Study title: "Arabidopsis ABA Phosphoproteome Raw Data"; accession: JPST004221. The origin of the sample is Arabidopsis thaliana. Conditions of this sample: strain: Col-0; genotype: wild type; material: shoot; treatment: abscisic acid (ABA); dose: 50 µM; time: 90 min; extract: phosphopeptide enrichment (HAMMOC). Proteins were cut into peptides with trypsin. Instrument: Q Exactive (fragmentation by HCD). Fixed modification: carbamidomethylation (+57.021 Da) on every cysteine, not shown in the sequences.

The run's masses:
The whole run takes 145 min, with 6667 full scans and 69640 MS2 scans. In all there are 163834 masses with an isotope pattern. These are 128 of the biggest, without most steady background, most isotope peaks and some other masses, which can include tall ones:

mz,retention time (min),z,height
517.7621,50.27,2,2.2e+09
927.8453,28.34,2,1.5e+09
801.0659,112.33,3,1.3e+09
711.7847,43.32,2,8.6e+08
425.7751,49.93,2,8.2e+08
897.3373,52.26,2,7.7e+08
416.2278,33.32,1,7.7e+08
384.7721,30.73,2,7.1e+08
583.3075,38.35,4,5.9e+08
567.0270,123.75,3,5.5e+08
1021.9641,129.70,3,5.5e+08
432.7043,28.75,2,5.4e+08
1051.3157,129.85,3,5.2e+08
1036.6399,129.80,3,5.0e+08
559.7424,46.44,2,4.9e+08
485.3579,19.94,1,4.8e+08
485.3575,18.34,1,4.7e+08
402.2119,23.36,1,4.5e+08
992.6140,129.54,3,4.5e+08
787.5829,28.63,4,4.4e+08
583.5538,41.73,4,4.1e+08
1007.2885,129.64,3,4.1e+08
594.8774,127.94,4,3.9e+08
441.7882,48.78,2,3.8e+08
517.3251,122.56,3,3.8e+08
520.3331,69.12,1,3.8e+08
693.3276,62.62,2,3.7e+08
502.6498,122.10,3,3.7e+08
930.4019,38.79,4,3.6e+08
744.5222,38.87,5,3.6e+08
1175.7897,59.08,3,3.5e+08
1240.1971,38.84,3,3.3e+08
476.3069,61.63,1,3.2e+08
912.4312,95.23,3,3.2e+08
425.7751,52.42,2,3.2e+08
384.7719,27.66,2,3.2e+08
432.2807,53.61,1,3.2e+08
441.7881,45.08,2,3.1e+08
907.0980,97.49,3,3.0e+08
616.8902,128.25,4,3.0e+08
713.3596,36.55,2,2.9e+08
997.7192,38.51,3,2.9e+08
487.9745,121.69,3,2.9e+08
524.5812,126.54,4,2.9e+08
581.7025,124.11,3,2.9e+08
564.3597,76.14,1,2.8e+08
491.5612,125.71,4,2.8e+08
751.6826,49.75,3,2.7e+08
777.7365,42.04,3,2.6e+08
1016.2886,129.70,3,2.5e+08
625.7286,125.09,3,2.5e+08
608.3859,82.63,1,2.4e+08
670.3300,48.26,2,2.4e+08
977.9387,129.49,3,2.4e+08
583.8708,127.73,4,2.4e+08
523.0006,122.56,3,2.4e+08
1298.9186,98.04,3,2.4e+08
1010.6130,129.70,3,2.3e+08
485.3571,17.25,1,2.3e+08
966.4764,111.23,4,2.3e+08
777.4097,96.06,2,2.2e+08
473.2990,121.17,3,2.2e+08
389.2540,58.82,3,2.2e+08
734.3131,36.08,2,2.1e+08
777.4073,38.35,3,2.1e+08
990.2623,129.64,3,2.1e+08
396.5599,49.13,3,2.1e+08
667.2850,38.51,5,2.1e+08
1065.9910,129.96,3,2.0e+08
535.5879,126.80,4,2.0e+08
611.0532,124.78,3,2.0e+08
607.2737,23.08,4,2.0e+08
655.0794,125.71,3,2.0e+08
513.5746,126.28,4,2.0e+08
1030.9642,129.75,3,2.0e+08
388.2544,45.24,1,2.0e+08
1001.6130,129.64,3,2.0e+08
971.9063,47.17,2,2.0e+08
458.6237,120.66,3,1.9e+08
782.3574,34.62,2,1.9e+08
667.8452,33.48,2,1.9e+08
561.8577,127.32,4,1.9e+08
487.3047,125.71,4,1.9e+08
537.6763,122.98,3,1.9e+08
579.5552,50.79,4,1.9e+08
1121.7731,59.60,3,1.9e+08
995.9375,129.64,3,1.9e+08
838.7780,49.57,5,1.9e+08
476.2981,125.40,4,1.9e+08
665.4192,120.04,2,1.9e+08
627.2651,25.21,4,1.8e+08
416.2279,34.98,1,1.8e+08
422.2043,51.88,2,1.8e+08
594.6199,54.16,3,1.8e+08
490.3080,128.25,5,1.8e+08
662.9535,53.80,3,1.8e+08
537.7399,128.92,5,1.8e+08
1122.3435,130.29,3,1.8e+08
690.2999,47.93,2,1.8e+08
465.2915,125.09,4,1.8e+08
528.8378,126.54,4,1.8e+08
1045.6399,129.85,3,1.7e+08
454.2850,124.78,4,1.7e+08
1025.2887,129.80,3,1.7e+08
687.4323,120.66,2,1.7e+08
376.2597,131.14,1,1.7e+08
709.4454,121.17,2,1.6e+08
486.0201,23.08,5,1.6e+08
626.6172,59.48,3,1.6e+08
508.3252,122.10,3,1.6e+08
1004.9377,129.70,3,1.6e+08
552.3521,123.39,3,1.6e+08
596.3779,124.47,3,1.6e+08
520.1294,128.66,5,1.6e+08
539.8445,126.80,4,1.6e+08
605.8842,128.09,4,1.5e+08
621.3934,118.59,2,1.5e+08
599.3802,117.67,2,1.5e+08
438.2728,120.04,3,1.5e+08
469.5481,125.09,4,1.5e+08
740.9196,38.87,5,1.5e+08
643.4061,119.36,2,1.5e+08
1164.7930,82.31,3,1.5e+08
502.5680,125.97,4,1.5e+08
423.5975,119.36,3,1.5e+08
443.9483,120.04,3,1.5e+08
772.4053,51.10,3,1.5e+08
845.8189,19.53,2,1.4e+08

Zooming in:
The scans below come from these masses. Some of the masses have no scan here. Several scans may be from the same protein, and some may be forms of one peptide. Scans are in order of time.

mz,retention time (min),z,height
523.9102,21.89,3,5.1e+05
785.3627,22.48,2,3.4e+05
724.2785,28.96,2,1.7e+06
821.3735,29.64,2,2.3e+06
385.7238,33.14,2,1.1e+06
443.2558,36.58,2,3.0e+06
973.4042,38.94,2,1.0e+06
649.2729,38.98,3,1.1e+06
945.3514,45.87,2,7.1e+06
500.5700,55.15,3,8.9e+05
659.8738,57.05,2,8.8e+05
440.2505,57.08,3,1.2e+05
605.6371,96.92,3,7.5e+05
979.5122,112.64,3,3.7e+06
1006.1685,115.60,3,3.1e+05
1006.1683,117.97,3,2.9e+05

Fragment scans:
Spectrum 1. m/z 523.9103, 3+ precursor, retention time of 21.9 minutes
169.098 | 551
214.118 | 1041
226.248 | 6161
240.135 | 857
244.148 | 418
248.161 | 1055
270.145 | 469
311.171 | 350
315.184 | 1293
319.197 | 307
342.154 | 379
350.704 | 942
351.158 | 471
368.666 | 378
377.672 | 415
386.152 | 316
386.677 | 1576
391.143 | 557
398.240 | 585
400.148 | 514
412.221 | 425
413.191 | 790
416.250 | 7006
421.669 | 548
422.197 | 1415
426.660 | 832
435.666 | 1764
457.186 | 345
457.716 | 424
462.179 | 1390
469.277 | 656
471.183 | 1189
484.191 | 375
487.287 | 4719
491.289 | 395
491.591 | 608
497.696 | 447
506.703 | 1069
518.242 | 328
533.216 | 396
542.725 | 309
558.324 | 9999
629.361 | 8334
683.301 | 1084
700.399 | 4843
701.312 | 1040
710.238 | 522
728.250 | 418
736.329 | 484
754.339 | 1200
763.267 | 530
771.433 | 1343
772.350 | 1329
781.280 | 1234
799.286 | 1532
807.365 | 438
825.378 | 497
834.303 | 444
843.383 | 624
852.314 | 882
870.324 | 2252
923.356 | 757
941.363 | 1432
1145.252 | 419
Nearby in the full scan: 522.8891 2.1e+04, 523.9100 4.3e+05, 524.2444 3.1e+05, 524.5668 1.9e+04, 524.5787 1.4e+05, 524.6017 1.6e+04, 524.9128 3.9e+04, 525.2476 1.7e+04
Peptide: EKT(+79.97)DSSAAAAAAPATK, probability 50%; EKTDS(+79.97)SAAAAAAPATK, probability 45%
Assigned peaks for the leading candidate: y(6)+ (558.324), y(7)+ (629.361), y(4)+ (416.250), y(8)+ (700.399), y(5)+ (487.287), b(8)+ (870.324), b(8)++ (435.666), b(8)-H3PO4++ (386.677), b(7)+ (799.286), b(9)+ (941.363), b(9)-H3PO4++ (422.197), b(9)-H2O++ (462.179), y(9)+ (771.433), b(8)-H3PO4+ (772.350), y(7)++ (315.184), b(7)-H2O+ (781.280), b(9)++ (471.183), b(10)++ (506.703), y(2)+ (248.161), internal-AAA (214.118), b(7)-H3PO4+ (701.312), y(8)++ (350.704), b(8)-H2O+ (852.314), b(2)-H2O+ (240.135), b(8)-H2O++ (426.660), b(9)-H2O+ (923.356), y(5)-H2O+ (469.277), b(9)-H3PO4+ (843.383), y(4)-H2O+ (398.240), b(7)-H2O++ (391.143), internal-AP (169.098), b(6)-H2O+ (710.238), b(7)++ (400.148), b(7)-H3PO4++ (351.158), internal-PAT (270.145), b(10)-H2O++ (497.696), b(10)-H3PO4++ (457.716), b(6)+ (728.250), y(5)++ (244.148), b(11)-H2O++ (533.216), internal-AAAP (311.171), y(3)+ (319.197)

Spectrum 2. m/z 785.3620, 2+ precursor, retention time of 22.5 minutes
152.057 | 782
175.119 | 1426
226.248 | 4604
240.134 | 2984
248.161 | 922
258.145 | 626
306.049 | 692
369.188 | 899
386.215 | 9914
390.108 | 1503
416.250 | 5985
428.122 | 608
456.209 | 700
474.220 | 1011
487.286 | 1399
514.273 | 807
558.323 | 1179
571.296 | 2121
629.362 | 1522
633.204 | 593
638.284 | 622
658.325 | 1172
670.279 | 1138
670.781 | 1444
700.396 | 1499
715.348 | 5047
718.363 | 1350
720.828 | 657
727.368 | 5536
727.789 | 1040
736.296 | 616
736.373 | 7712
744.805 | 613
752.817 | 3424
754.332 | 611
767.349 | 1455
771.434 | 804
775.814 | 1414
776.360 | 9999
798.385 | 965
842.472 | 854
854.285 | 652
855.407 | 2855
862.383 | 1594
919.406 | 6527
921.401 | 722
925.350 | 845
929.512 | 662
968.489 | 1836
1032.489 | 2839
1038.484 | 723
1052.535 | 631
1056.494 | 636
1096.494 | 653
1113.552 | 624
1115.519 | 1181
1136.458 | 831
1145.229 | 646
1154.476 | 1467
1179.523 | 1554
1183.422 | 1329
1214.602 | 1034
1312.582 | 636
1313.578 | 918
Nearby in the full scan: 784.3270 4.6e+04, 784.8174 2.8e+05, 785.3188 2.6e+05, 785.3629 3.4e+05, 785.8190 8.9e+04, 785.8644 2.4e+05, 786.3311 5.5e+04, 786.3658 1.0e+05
Peptide: EKTDS(+79.97)SAAAAAAPATK, probability 85%; EKTDSS(+79.97)AAAAAAPATK, probability 15%
Assigned peaks for the leading candidate: precursor-H2O++ (776.360), y(9)++ (386.215), precursor-H3PO4++ (736.373), y(4)+ (416.250), b(2)-H2O+ (240.134), y(7)+ (629.362), y(8)+ (700.396), b(12)+ (1154.476), y(5)+ (487.286), y(6)+ (558.323), y(14)-H3PO4+ (1214.602), b(4)+ (474.220), y(2)+ (248.161), y(14)+ isotope (1313.578), y(10)+ (842.472), b(12)-H2O+ (1136.458), y(9)+ (771.434), b(4)-H2O+ (456.209), y(11)+ (929.512), y(12)+ (1096.494), b(12)-H3PO4+ (1056.494), y(14)+ (1312.582), b(2)+ (258.145), y(13)-H3PO4+ (1113.552)

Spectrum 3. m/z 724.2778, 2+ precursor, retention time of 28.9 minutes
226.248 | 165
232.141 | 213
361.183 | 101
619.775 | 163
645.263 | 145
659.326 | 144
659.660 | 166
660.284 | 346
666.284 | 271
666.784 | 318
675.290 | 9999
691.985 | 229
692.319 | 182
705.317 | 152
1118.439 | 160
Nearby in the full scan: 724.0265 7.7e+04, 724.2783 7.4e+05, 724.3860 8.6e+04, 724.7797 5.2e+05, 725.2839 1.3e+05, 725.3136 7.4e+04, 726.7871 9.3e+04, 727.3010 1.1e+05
Peptide: (+42.01)-S(+79.97)FRDDNTEEGR, probability 90%
Assigned peaks: precursor-H3PO4++ (675.290), y(2)+ (232.141), y(10)++ (619.775), b(9)-H3PO4+ (1118.439), y(6)+ (705.317), b(5)-H3PO4+ (645.263), y(3)+ (361.183)

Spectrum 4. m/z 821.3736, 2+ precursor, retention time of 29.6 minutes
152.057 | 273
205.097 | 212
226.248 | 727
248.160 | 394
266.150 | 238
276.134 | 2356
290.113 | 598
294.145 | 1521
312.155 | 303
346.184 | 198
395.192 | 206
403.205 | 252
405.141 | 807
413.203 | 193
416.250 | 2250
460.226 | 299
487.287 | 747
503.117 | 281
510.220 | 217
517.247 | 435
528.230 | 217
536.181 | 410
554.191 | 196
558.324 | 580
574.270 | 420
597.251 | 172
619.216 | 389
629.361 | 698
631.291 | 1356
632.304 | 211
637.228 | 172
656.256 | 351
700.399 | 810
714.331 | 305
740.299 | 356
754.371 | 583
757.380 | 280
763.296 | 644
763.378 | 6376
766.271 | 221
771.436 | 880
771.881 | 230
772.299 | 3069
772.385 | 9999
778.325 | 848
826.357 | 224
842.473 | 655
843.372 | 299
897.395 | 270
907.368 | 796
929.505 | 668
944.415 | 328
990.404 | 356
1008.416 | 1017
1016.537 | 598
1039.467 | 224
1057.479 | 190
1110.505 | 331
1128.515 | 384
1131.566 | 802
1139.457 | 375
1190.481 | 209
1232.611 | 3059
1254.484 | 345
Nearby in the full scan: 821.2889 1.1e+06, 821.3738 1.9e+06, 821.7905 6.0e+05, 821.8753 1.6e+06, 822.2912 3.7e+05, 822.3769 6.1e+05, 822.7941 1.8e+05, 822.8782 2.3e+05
Peptide: AEKT(+79.97)DSSAAAAAAPATK with an M+1 precursor, probability 90%
Assigned peaks: y(4)+ (416.250), y(9)+ (771.436), y(8)+ (700.399), y(13)+ (1131.566), y(5)+ (487.287), y(7)+ (629.361), y(11)+ (929.505), y(10)+ (842.473), y(12)+ (1016.537), y(6)+ (558.324), y(2)+ (248.160), b(3)-NH3+ (312.155)

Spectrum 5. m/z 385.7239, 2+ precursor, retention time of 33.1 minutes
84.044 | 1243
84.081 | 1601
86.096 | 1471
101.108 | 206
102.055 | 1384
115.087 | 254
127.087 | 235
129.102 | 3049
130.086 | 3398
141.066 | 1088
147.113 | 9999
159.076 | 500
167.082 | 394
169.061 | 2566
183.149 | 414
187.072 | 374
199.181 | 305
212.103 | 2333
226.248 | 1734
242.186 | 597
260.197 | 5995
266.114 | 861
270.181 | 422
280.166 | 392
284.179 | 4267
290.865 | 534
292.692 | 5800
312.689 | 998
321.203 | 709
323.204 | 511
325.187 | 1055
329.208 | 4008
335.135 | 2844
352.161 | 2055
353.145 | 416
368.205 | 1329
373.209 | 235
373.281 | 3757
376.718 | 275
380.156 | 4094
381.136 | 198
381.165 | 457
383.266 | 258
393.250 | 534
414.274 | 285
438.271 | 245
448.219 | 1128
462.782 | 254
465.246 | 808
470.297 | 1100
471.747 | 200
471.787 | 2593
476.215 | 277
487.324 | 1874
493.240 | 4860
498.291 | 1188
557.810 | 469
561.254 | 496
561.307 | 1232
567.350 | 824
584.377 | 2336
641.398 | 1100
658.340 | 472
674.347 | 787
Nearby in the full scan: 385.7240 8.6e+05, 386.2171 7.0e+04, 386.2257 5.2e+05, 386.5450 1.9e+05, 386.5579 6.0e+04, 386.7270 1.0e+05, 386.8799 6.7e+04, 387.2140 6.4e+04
Peptide: EGPNLLK, probability 95%
Assigned peaks: y(1)+ (147.113), y(2)+ (260.197), y(5)++ (292.692), b(5)-H2O+ (493.240), y(5)-NH3++ (284.179), b(4)-H2O+ (380.156), y(3)+ (373.281), y(1)-NH3+ (130.086), y(1)-H2O+ (129.102), b(2)-H2O+ (169.061), y(5)+ (584.377), internal-PN (212.103), y(4)+ (487.324), immonium K-NH3 (84.081), immonium L/I (86.096), a(1)+ (102.055), immonium E-H2O (84.044), y(6)+ (641.398), y(4)-NH3+ (470.297), internal-PNL (325.187), y(6)-NH3++ (312.689), b(3)-H2O+ (266.114), y(5)-NH3+ (567.350), y(6)++ (321.203), y(2)-H2O+ (242.186), a(2)+ (159.076), b(2)+ (187.072), precursor-H2O++ (376.718), internal-PNLL (438.271), immonium K (101.108)

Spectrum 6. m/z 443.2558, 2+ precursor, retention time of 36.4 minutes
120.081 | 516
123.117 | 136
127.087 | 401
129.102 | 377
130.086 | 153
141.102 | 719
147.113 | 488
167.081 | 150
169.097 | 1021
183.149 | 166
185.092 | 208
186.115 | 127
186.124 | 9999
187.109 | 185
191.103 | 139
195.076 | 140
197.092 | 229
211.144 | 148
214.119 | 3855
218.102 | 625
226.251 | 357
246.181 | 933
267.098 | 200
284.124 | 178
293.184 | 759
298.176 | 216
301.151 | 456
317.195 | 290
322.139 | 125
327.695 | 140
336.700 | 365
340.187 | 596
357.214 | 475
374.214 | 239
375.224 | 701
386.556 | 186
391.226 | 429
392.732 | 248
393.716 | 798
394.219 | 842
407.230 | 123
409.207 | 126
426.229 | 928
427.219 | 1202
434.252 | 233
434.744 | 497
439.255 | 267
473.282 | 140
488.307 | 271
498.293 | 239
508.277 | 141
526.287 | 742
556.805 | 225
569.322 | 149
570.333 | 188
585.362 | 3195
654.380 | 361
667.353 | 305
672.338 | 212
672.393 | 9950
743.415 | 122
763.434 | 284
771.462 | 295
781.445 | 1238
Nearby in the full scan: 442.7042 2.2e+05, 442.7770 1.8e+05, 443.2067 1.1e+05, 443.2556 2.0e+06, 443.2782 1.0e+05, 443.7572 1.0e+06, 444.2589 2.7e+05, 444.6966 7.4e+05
Peptide: NVSPIEVK, probability 99%
Assigned peaks: a(2)+ (186.124), y(6)+ (672.393), b(2)+ (214.119), y(5)+ (585.362), internal-SPIE (427.219), internal-VS-H2O (169.097), y(2)+ (246.181), y(5)++ (293.184), y(3)+ (375.224), internal-PIE (340.187), precursor-NH3++ (434.744), y(1)+ (147.113), y(3)-H2O+ (357.214), b(3)+ (301.151), y(1)-H2O+ (129.102), y(6)++ (336.700), y(6)-H2O+ (654.380), y(7)+ (771.462), y(4)+ (488.307), internal-PIEV (439.255), precursor-H2O++ (434.252), b(2)-NH3+ (197.092), internal-SPI (298.176), internal-SP (185.092), internal-VS (187.109), b(3)-NH3+ (284.124), internal-PI-CO (183.149), y(1)-NH3+ (130.086), internal-SP-H2O (167.081), internal-PI (211.144), y(6)-H2O++ (327.695)

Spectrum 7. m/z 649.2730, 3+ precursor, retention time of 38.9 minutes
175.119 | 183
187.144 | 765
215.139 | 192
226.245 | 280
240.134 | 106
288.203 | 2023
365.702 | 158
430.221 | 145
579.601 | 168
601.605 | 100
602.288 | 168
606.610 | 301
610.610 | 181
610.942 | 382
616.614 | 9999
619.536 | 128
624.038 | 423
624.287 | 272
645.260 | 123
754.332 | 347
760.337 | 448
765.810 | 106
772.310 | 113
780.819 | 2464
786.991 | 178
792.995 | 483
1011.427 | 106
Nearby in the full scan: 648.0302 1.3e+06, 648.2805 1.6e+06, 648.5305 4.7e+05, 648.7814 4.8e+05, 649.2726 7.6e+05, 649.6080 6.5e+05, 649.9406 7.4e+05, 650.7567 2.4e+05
Peptide: (+42.01)-S(+79.97)FRDDNTEEGRNDLR, probability 90%
Assigned peaks: precursor-H3PO4+++ (616.614), b(13)-H3PO4++ (780.819), y(2)+ (288.203), y(1)+ (175.119), y(14)+++ (579.601), y(10)++ (602.288), y(6)++ (365.702), y(7)++ (430.221), b(5)-H3PO4+ (645.260)

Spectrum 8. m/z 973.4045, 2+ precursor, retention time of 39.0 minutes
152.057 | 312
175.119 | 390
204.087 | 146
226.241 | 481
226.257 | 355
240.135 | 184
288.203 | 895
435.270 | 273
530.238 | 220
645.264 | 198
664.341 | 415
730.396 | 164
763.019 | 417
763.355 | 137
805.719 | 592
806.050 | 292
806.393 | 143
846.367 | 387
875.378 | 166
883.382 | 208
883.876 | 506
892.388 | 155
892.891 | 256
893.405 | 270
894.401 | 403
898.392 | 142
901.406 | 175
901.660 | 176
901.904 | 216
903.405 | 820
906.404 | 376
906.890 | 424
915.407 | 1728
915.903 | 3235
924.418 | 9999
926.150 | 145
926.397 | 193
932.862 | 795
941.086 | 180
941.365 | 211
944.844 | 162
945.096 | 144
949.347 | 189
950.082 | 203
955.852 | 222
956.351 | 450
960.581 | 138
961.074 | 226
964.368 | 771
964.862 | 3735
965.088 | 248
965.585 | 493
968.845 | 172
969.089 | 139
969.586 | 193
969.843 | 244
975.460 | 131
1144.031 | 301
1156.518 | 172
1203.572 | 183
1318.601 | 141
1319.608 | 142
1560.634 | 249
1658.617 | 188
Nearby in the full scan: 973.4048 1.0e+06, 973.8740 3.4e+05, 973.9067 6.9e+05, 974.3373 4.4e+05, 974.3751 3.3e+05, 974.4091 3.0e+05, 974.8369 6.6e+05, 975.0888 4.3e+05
Peptide: (+42.01)-S(+79.97)FRDDNTEEGRNDLR, probability 90%
Assigned peaks: precursor-H3PO4++ (924.418), y(2)+ (288.203), y(1)+ (175.119), b(13)-H3PO4+ (1560.634), b(4)-H3PO4+ (530.238), b(5)-H3PO4+ (645.264), b(13)+ (1658.617), y(10)+ (1203.572), y(6)+ (730.396), y(11)+ isotope (1319.608), y(11)+ (1318.601)

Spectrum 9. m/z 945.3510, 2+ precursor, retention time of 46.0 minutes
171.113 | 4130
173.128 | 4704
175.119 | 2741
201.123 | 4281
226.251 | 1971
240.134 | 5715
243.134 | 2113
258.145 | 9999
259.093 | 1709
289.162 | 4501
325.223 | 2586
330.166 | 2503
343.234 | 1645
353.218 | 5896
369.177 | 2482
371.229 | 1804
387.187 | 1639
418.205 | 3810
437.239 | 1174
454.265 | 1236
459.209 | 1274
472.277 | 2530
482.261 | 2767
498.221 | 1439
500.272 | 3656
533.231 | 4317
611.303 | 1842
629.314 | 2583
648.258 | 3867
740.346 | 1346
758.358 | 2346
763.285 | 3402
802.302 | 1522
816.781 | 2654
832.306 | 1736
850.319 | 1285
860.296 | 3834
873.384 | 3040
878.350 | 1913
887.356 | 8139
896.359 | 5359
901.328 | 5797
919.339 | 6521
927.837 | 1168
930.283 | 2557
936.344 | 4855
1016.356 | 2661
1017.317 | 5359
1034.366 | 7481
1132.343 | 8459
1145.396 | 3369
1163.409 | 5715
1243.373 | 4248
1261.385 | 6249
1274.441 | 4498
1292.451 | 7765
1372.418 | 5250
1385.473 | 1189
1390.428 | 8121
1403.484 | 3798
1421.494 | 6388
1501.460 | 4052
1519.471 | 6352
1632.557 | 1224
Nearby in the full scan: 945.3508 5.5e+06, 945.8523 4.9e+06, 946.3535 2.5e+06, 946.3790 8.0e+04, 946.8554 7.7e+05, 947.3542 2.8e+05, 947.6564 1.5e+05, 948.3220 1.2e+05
Peptide: GLSLEEEDSS(+79.97)DDDENR, probability 90%; GLSLEEEDS(+79.97)SDDDENR, probability 10%
Assigned peaks for the leading candidate: b(3)+ (258.145), y(9)+ (1132.343), y(11)+ (1390.428), y(11)-H3PO4+ (1292.451), y(9)-H3PO4+ (1034.366), y(8)-H3PO4+ (919.339), y(12)-H3PO4+ (1421.494), y(12)+ (1519.471), y(10)+ (1261.385), b(4)-H2O+ (353.218), b(3)-H2O+ (240.134), y(10)-H3PO4+ (1163.409), precursor-H3PO4++ (896.359), y(8)+ (1017.317), y(11)-H2O+ (1372.418), precursor-H2O++ (936.344), internal-LS-CO (173.128), y(2)+ (289.162), y(4)+ (533.231), internal-LS (201.123), y(10)-H2O+ (1243.373), b(2)+ (171.113), y(12)-H2O+ (1501.460), y(5)+ (648.258), y(14)++ (860.296), y(3)+ (418.205), b(5)+ (500.272), y(6)+ (763.285), b(8)+ (873.384), b(5)-H2O+ (482.261), y(1)+ (175.119), y(13)++ (816.781), b(6)+ (629.314), y(7)+ (930.283), a(5)+ (472.277), internal-SLE (330.166), b(7)+ (758.358), internal-LE (243.134), b(6)-H2O+ (611.303), b(4)+ (371.229), y(7)-H3PO4+ (832.306), internal-EE (259.093), a(4)+ (343.234), b(7)-H2O+ (740.346), internal-SLEE (459.209), y(13)+ (1632.557)

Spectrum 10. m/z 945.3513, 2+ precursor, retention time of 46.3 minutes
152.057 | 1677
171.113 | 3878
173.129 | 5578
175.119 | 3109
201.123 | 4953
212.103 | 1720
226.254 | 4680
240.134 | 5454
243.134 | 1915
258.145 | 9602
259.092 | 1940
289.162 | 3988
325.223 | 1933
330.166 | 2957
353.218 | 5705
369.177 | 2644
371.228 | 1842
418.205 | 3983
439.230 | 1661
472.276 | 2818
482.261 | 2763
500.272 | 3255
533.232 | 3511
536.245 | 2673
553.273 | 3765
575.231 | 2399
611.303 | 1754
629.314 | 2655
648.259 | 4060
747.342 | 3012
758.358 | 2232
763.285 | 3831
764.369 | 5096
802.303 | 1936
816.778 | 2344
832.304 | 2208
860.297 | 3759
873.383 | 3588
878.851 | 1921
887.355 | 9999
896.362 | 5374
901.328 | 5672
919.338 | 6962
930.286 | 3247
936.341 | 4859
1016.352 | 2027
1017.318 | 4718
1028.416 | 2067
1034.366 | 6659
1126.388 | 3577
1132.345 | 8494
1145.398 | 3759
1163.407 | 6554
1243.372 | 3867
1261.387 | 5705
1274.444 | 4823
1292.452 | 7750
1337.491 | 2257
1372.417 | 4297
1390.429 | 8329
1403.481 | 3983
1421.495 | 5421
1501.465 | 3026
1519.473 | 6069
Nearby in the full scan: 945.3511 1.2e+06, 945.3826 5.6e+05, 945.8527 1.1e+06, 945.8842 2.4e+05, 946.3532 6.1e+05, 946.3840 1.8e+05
The same precursor as scan 9 and at about the same time. The peaks in common include that scan's y(7)+, y(8)+, y(9)+, y(10)+, y(11)+, y(12)+, y(13)++ and y(14)++.
Peptide: GLSLEEEDSS(+79.97)DDDENR, probability 99%
Assigned peaks: b(3)+ (258.145), y(9)+ (1132.345), y(11)+ (1390.429), y(11)-H3PO4+ (1292.452), y(8)-H3PO4+ (919.338), y(9)-H3PO4+ (1034.366), y(10)-H3PO4+ (1163.407), y(12)+ (1519.473), b(4)-H2O+ (353.218), y(10)+ (1261.387), internal-LS-CO (173.129), b(3)-H2O+ (240.134), y(12)-H3PO4+ (1421.495), precursor-H3PO4++ (896.362), internal-LS (201.123), precursor-H2O++ (936.341), y(8)+ (1017.318), y(11)-H2O+ (1372.417), y(5)+ (648.259), y(2)+ (289.162), y(3)+ (418.205), b(2)+ (171.113), y(10)-H2O+ (1243.372), y(6)+ (763.285), y(14)++ (860.297), b(8)+ (873.383), y(4)+ (533.232), b(5)+ (500.272), y(7)+ (930.286), y(1)+ (175.119), y(12)-H2O+ (1501.465), internal-SLE (330.166), a(5)+ (472.276), b(5)-H2O+ (482.261), b(6)+ (629.314), y(13)++ (816.778), b(7)+ (758.358), y(7)-H3PO4+ (832.304), internal-EE (259.092), internal-LE (243.134), b(4)+ (371.228), b(6)-H2O+ (611.303)

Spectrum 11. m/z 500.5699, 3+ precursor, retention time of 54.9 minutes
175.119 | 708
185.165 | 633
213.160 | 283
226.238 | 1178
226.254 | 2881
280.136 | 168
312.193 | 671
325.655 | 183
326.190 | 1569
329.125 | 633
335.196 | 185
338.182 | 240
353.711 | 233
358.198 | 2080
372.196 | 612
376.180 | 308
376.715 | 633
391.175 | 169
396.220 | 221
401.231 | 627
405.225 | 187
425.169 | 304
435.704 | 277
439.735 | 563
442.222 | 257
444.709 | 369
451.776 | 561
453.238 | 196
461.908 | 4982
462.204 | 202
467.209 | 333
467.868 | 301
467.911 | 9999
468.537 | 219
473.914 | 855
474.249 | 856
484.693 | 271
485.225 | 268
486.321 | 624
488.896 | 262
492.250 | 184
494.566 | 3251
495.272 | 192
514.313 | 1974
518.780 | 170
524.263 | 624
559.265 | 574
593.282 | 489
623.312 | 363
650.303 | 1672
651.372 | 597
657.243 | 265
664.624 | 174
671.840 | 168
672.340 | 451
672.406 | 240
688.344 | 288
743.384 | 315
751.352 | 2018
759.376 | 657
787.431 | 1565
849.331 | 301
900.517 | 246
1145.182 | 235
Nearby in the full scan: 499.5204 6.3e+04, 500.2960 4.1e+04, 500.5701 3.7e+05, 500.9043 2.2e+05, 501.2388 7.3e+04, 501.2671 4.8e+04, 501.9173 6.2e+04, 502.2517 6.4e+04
Peptide: RPFLHTGS(+79.97)WYR, probability 50%; RPFIHTGS(+79.97)WYR, probability 50%
Assigned peaks for the leading candidate: precursor-H3PO4+++ (467.911), precursor-H2O+++ (494.566), y(6)-H3PO4+ (751.352), b(4)+ (514.313), y(5)-H3PO4+ (650.303), b(5)++ (326.190), y(1)+ (175.119), b(6)++ (376.715), b(3)+ (401.231), a(4)+ (486.321), y(3)+ (524.263), b(5)+ (651.372), b(8)-H3PO4++ (439.735), y(4)-H3PO4+ (593.282), y(7)-H3PO4++ (444.709), y(10)-H3PO4++ (623.312), y(6)-H3PO4++ (376.180), y(6)++ (425.169), y(6)+ (849.331), y(7)-H2O++ (484.693), y(2)+ (338.182), b(7)-H2O++ (396.220), internal-PFLH (495.272), b(7)++ (405.225), y(5)-H3PO4++ (325.655)

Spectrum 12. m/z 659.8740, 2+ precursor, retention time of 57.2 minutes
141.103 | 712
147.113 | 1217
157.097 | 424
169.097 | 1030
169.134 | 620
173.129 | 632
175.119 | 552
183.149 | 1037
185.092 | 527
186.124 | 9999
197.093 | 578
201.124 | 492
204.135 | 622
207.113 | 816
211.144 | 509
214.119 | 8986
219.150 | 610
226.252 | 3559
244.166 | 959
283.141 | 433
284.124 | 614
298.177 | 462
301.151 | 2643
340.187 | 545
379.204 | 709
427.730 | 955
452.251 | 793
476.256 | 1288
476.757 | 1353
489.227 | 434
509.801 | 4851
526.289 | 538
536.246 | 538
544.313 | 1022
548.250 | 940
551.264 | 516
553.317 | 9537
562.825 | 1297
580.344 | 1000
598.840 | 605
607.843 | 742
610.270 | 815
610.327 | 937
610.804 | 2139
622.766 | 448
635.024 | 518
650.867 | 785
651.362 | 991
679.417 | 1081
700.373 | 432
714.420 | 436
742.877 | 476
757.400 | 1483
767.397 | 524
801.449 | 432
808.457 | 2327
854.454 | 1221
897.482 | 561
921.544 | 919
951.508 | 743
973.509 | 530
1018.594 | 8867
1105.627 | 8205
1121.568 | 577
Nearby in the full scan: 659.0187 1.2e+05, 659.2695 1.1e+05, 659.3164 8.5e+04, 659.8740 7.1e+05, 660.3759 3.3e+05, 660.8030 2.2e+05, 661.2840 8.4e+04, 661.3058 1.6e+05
Compared with scan 6, the neutral mass is about 433.24 Da heavier. The peaks in common include that scan's b(2)+, b(3)+ and y(1)+. Moved by the same mass, divided by the ion's charge: that scan's y(2)+ to 679.417 (y(6)+ here), y(3)+ to 808.457 (y(7)+ here), y(4)+ to 921.544 (y(8)+ here), y(5)+ to 1018.594 (y(9)+ here), y(5)++ to 509.801 (y(9)++ here).
Peptide: NVSPIEVKFTGK, probability 99%
Assigned peaks: a(2)+ (186.124), y(10)++ (553.317), b(2)+ (214.119), y(9)+ (1018.594), y(10)+ (1105.627), y(9)++ (509.801), b(3)+ (301.151), y(7)+ (808.457), y(1)+ (147.113), y(6)+ (679.417), internal-PI-CO (183.149), y(10)-H2O++ (544.313), y(5)+ (580.344), precursor-NH3++ (651.362), y(8)+ (921.544), y(4)+ (452.251), precursor-H2O++ (650.867), y(2)+ (204.135), b(3)-NH3+ (284.124), b(2)-NH3+ (197.093), internal-PIE (340.187), internal-SP (185.092), internal-PI (211.144), internal-SPI (298.177), internal-PIEVKF (714.420), b(3)-H2O+ (283.141), internal-SP-CO (157.097)

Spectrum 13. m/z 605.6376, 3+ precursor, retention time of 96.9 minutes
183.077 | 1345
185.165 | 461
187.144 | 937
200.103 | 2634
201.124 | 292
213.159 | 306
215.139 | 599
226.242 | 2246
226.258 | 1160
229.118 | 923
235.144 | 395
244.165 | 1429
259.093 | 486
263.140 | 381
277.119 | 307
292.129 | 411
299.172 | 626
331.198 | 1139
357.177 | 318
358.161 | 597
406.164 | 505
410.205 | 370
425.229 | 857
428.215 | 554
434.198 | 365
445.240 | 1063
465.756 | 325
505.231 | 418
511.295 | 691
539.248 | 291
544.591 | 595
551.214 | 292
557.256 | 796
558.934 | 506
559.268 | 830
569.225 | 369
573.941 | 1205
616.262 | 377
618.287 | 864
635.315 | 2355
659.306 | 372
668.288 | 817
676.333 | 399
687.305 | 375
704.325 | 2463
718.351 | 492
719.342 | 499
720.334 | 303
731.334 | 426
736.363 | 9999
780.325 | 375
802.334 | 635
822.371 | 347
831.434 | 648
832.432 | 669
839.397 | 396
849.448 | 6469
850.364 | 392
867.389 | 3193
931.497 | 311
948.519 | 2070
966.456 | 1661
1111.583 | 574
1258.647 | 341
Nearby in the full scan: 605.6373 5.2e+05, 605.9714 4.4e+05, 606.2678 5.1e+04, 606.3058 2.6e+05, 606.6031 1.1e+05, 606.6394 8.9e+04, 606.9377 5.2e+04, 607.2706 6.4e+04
Peptide: AQVEEFYVITW(+3.99)NSPK, probability 90%
Assigned peaks: y(6)+ (736.363), y(7)+ (849.448), b(7)+ (867.389), b(2)+ (200.103), b(6)+ (704.325), y(5)+ (635.315), y(8)+ (948.519), b(8)+ (966.456), y(2)+ (244.165), b(2)-NH3+ (183.077), y(3)+ (331.198), y(4)+ (445.240), internal-IT-CO (187.144), internal-VE (229.118), y(5)-NH3+ (618.287), y(7)++ (425.229), b(5)+ (557.256), y(7)-H2O+ isotope (832.432), y(7)-H2O+ (831.434), b(3)+ (299.172), internal-IT (215.139), internal-VEE (358.161), y(9)+ (1111.583), b(4)+ (428.215), internal-EEF (406.164), y(6)-NH3+ (719.342), y(6)-H2O+ (718.351), internal-EE (259.093), internal-VI-CO (185.165), internal-VEEF (505.231), internal-TW(+3.99) (292.129), a(6)+ (676.333), a(7)+ (839.397), internal-YV-CO (235.144), b(7)-NH3+ (850.364), internal-YV (263.140), b(6)-NH3+ (687.305), b(4)-H2O+ (410.205), internal-EEFY (569.225), y(10)+ (1258.647), y(8)-H2O++ (465.756), internal-QVE (357.177), y(8)-NH3+ (931.497), internal-EF (277.119), internal-VI (213.159), internal-VE-CO (201.124), b(5)-H2O+ (539.248)

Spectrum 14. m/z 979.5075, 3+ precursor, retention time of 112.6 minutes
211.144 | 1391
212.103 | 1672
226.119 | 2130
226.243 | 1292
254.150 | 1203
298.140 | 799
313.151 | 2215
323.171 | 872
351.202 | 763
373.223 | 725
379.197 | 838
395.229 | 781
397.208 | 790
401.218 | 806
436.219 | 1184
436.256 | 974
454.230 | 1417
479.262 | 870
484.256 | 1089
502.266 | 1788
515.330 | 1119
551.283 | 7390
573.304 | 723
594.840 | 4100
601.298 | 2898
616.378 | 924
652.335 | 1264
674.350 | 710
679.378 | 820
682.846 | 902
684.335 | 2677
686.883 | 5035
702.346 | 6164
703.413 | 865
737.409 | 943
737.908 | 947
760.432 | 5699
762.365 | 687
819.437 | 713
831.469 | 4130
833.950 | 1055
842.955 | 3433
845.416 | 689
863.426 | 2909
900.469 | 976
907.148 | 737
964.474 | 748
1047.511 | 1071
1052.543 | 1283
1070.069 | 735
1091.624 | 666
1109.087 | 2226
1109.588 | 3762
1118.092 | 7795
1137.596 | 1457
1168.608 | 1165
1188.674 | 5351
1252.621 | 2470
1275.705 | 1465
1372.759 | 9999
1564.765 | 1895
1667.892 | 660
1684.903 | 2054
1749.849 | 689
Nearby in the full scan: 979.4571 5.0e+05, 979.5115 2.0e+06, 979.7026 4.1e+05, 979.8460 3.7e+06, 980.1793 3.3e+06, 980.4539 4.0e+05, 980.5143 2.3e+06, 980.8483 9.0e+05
Peptide: EAPVGFTPPQLDPNTPSPIFAGSTGGLLR, probability 99%
Assigned peaks: y(14)+ (1372.759), y(22)++ (1118.092), internal-PPQLD (551.283), b(7)+ (702.346), y(8)+ (760.432), y(12)+ (1188.674), y(14)++ (686.883), y(9)+ (831.469), y(12)++ (594.840), y(22)-NH3++ (1109.588), y(17)++ (842.955), b(6)+ (601.298), b(7)-H2O+ (684.335), b(12)+ (1252.621), y(22)-H2O++ (1109.087), internal-PNT (313.151), internal-PQ (226.119), y(17)+ (1684.903), b(15)+ (1564.765), internal-PVGFT (502.266), internal-PN (212.103), y(13)+ (1275.705), b(11)+ (1137.596), b(5)+ (454.230), internal-PI (211.144), internal-PVG (254.150), b(5)-H2O+ (436.219), y(23)++ (1168.608), y(5)+ (515.330), y(17)-H2O++ (833.950), y(18)++ (900.469), internal-PPQL (436.256), y(15)++ isotope (737.908), y(15)++ (737.409), y(6)+ (616.378), internal-PPQ (323.171), y(7)+ (703.413), b(4)-H2O+ (379.197), internal-PVGF (401.218), b(3)+ (298.140), b(4)+ (397.208), internal-PSPI (395.229), a(6)+ (573.304), a(7)+ (674.350), y(11)+ (1091.624)

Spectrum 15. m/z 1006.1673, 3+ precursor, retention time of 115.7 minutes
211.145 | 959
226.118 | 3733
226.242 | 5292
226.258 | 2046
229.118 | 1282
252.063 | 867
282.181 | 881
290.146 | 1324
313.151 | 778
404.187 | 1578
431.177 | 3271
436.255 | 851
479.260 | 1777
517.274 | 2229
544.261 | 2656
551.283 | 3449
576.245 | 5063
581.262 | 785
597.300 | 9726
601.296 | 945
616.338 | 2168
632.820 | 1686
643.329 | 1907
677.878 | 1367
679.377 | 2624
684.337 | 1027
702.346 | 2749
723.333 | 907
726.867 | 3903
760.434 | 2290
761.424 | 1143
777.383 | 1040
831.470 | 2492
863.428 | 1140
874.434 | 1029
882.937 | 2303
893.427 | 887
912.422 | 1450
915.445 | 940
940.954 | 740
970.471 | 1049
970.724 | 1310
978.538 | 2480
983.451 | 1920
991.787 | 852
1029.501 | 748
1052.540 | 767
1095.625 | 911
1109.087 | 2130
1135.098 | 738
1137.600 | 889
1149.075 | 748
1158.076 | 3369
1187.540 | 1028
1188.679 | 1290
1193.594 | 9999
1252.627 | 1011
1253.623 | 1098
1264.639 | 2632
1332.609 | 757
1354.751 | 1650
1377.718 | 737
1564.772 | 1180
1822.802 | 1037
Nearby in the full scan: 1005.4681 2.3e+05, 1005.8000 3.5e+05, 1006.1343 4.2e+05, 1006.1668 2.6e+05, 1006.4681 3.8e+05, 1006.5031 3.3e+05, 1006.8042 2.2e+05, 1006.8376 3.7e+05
Relative to scan 14, the neutral mass is about 79.98 Da heavier. Recurring here: that scan's b(6)+, b(7)+, b(11)+, b(12)+, b(15)+, y(8)+, y(9)+ and y(12)+. Moved by the same mass, divided by the ion's charge: that scan's y(14)++ to 726.867, y(15)++ to 777.383, y(17)++ to 882.937, y(22)++ to 1158.076.
Peptide: EAPVGFTPPQLDPNTPS(+79.97)PIFAGSTGGLLR, probability 90%
Assigned peaks: y(14)++ (726.867), internal-PPQLD (551.283), y(22)++ (1158.076), b(7)+ (702.346), y(9)+ (831.470), y(10)+ (978.538), y(17)++ (882.937), y(8)+ (760.434), y(22)-H3PO4++ (1109.087), y(14)-H3PO4+ (1354.751), y(14)-H3PO4++ (677.878), y(12)+ (1188.679), b(15)+ (1564.772), b(12)+ isotope (1253.623), y(15)++ (777.383), y(17)-NH3++ (874.434), b(7)-H2O+ (684.337), b(12)+ (1252.627), b(6)+ (601.296), b(11)+ (1137.600), internal-PPQL (436.255), internal-PNT (313.151), y(22)-H2O++ (1149.075)

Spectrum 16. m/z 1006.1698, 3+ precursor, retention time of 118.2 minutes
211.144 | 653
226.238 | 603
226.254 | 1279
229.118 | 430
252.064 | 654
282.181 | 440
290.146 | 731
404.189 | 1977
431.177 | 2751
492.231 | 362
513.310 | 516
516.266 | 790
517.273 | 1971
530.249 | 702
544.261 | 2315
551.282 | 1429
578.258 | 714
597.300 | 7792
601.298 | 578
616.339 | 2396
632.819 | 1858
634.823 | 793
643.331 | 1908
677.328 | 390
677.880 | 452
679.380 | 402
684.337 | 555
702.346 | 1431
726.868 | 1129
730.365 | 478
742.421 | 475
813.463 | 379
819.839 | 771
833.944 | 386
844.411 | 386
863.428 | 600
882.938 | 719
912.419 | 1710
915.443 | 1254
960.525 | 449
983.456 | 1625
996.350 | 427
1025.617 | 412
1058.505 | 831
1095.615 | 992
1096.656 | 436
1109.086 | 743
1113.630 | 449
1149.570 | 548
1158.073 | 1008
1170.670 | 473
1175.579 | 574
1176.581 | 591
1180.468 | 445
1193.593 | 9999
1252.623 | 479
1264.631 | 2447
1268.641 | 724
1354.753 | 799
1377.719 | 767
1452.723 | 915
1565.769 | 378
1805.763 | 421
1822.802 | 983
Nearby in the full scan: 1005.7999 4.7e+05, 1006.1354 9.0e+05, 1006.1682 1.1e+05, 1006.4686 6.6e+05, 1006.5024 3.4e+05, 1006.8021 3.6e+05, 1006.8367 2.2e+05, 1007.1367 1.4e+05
The same precursor as scan 15, but 2 min later. A modification may sit on another residue here, which would move the fragments between the two sites. Shared peaks include scan 15's b(6)+, b(7)+, b(12)+, y(14)++, y(17)++ and y(22)++.
Peptide: EAPVGFTPPQLDPNTPSPIFAGS(+79.97)TGGLLR, probability 60%; EAPVGFTPPQLDPNTPSPIFAGST(+79.97)GGLLR, probability 30%
Assigned peaks for the leading candidate: b(7)+ (702.346), y(14)++ (726.868), y(22)++ (1158.073), y(14)+ (1452.723), y(10)+ (1058.505), y(14)-H3PO4+ (1354.753), y(12)++ (634.823), y(22)-H3PO4++ (1109.086), y(12)+ (1268.641), y(17)++ (882.938), b(6)+ (601.298), b(7)-H2O+ (684.337), y(22)-NH3++ (1149.570), b(12)+ (1252.623), y(8)-H3PO4+ (742.421), y(12)-H3PO4+ (1170.670), y(14)-H3PO4++ (677.880), y(10)-H3PO4+ (960.525), y(17)-H3PO4++ (833.944), y(9)-H3PO4+ (813.463)

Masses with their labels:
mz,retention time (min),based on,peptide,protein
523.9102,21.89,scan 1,EKT(+79.97)DSSAAAAAAPATK (site uncertain),psaD1
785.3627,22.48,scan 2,EKTDS(+79.97)SAAAAAAPATK (site uncertain),psaD1
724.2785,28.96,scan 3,(+42.01)-S(+79.97)FRDDNTEEGR,At1g19450
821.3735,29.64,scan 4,AEKT(+79.97)DSSAAAAAAPATK with an M+1 precursor,psaD1
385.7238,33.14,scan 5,EGPNLLK,psaD1 (or a close relative)
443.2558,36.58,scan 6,NVSPIEVK,psaD1 (or a close relative)
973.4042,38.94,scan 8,(+42.01)-S(+79.97)FRDDNTEEGRNDLR,At1g19450
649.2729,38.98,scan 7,(+42.01)-S(+79.97)FRDDNTEEGRNDLR,At1g19450
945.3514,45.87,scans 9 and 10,GLSLEEEDSS(+79.97)DDDENR,RNA helicase (A0A7G2FC71)
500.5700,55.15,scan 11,RPFLHTGS(+79.97)WYR (I or L uncertain),At1g19450 (or a close relative)
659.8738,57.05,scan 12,NVSPIEVKFTGK,psaD1 (or a close relative)
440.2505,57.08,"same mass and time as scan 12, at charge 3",NVSPIEVKFTGK,psaD1 (or a close relative)
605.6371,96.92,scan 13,AQVEEFYVITW(+3.99)NSPK,psaD1 (or a close relative)
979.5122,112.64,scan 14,EAPVGFTPPQLDPNTPSPIFAGSTGGLLR,psaD1 (or a close relative)
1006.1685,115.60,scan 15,EAPVGFTPPQLDPNTPS(+79.97)PIFAGSTGGLLR,psaD1 (or a close relative)
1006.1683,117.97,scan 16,EAPVGFTPPQLDPNTPSPIFAGS(+79.97)TGGLLR (site uncertain),psaD1 (or a close relative)

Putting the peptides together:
- Scans 1, 2, 4, 5, 6, 12, 13, 14, 15 and 16: 7 peptides of Photosystem I reaction center subunit II-1, chloroplastic (psaD1, Q9S7H1). These scans cover residues 45-90, 92-106, 122-128 and 192-203 of its 208 residues. 5 of the peptides could also come from a close relative.
- Scans 3, 7, 8 and 11: 3 peptides of Sugar transporter ERD6-like 4 (At1g19450, Q93YP9). These scans cover residues 2-27 of its 488 residues. 1 of the peptides could also come from a close relative.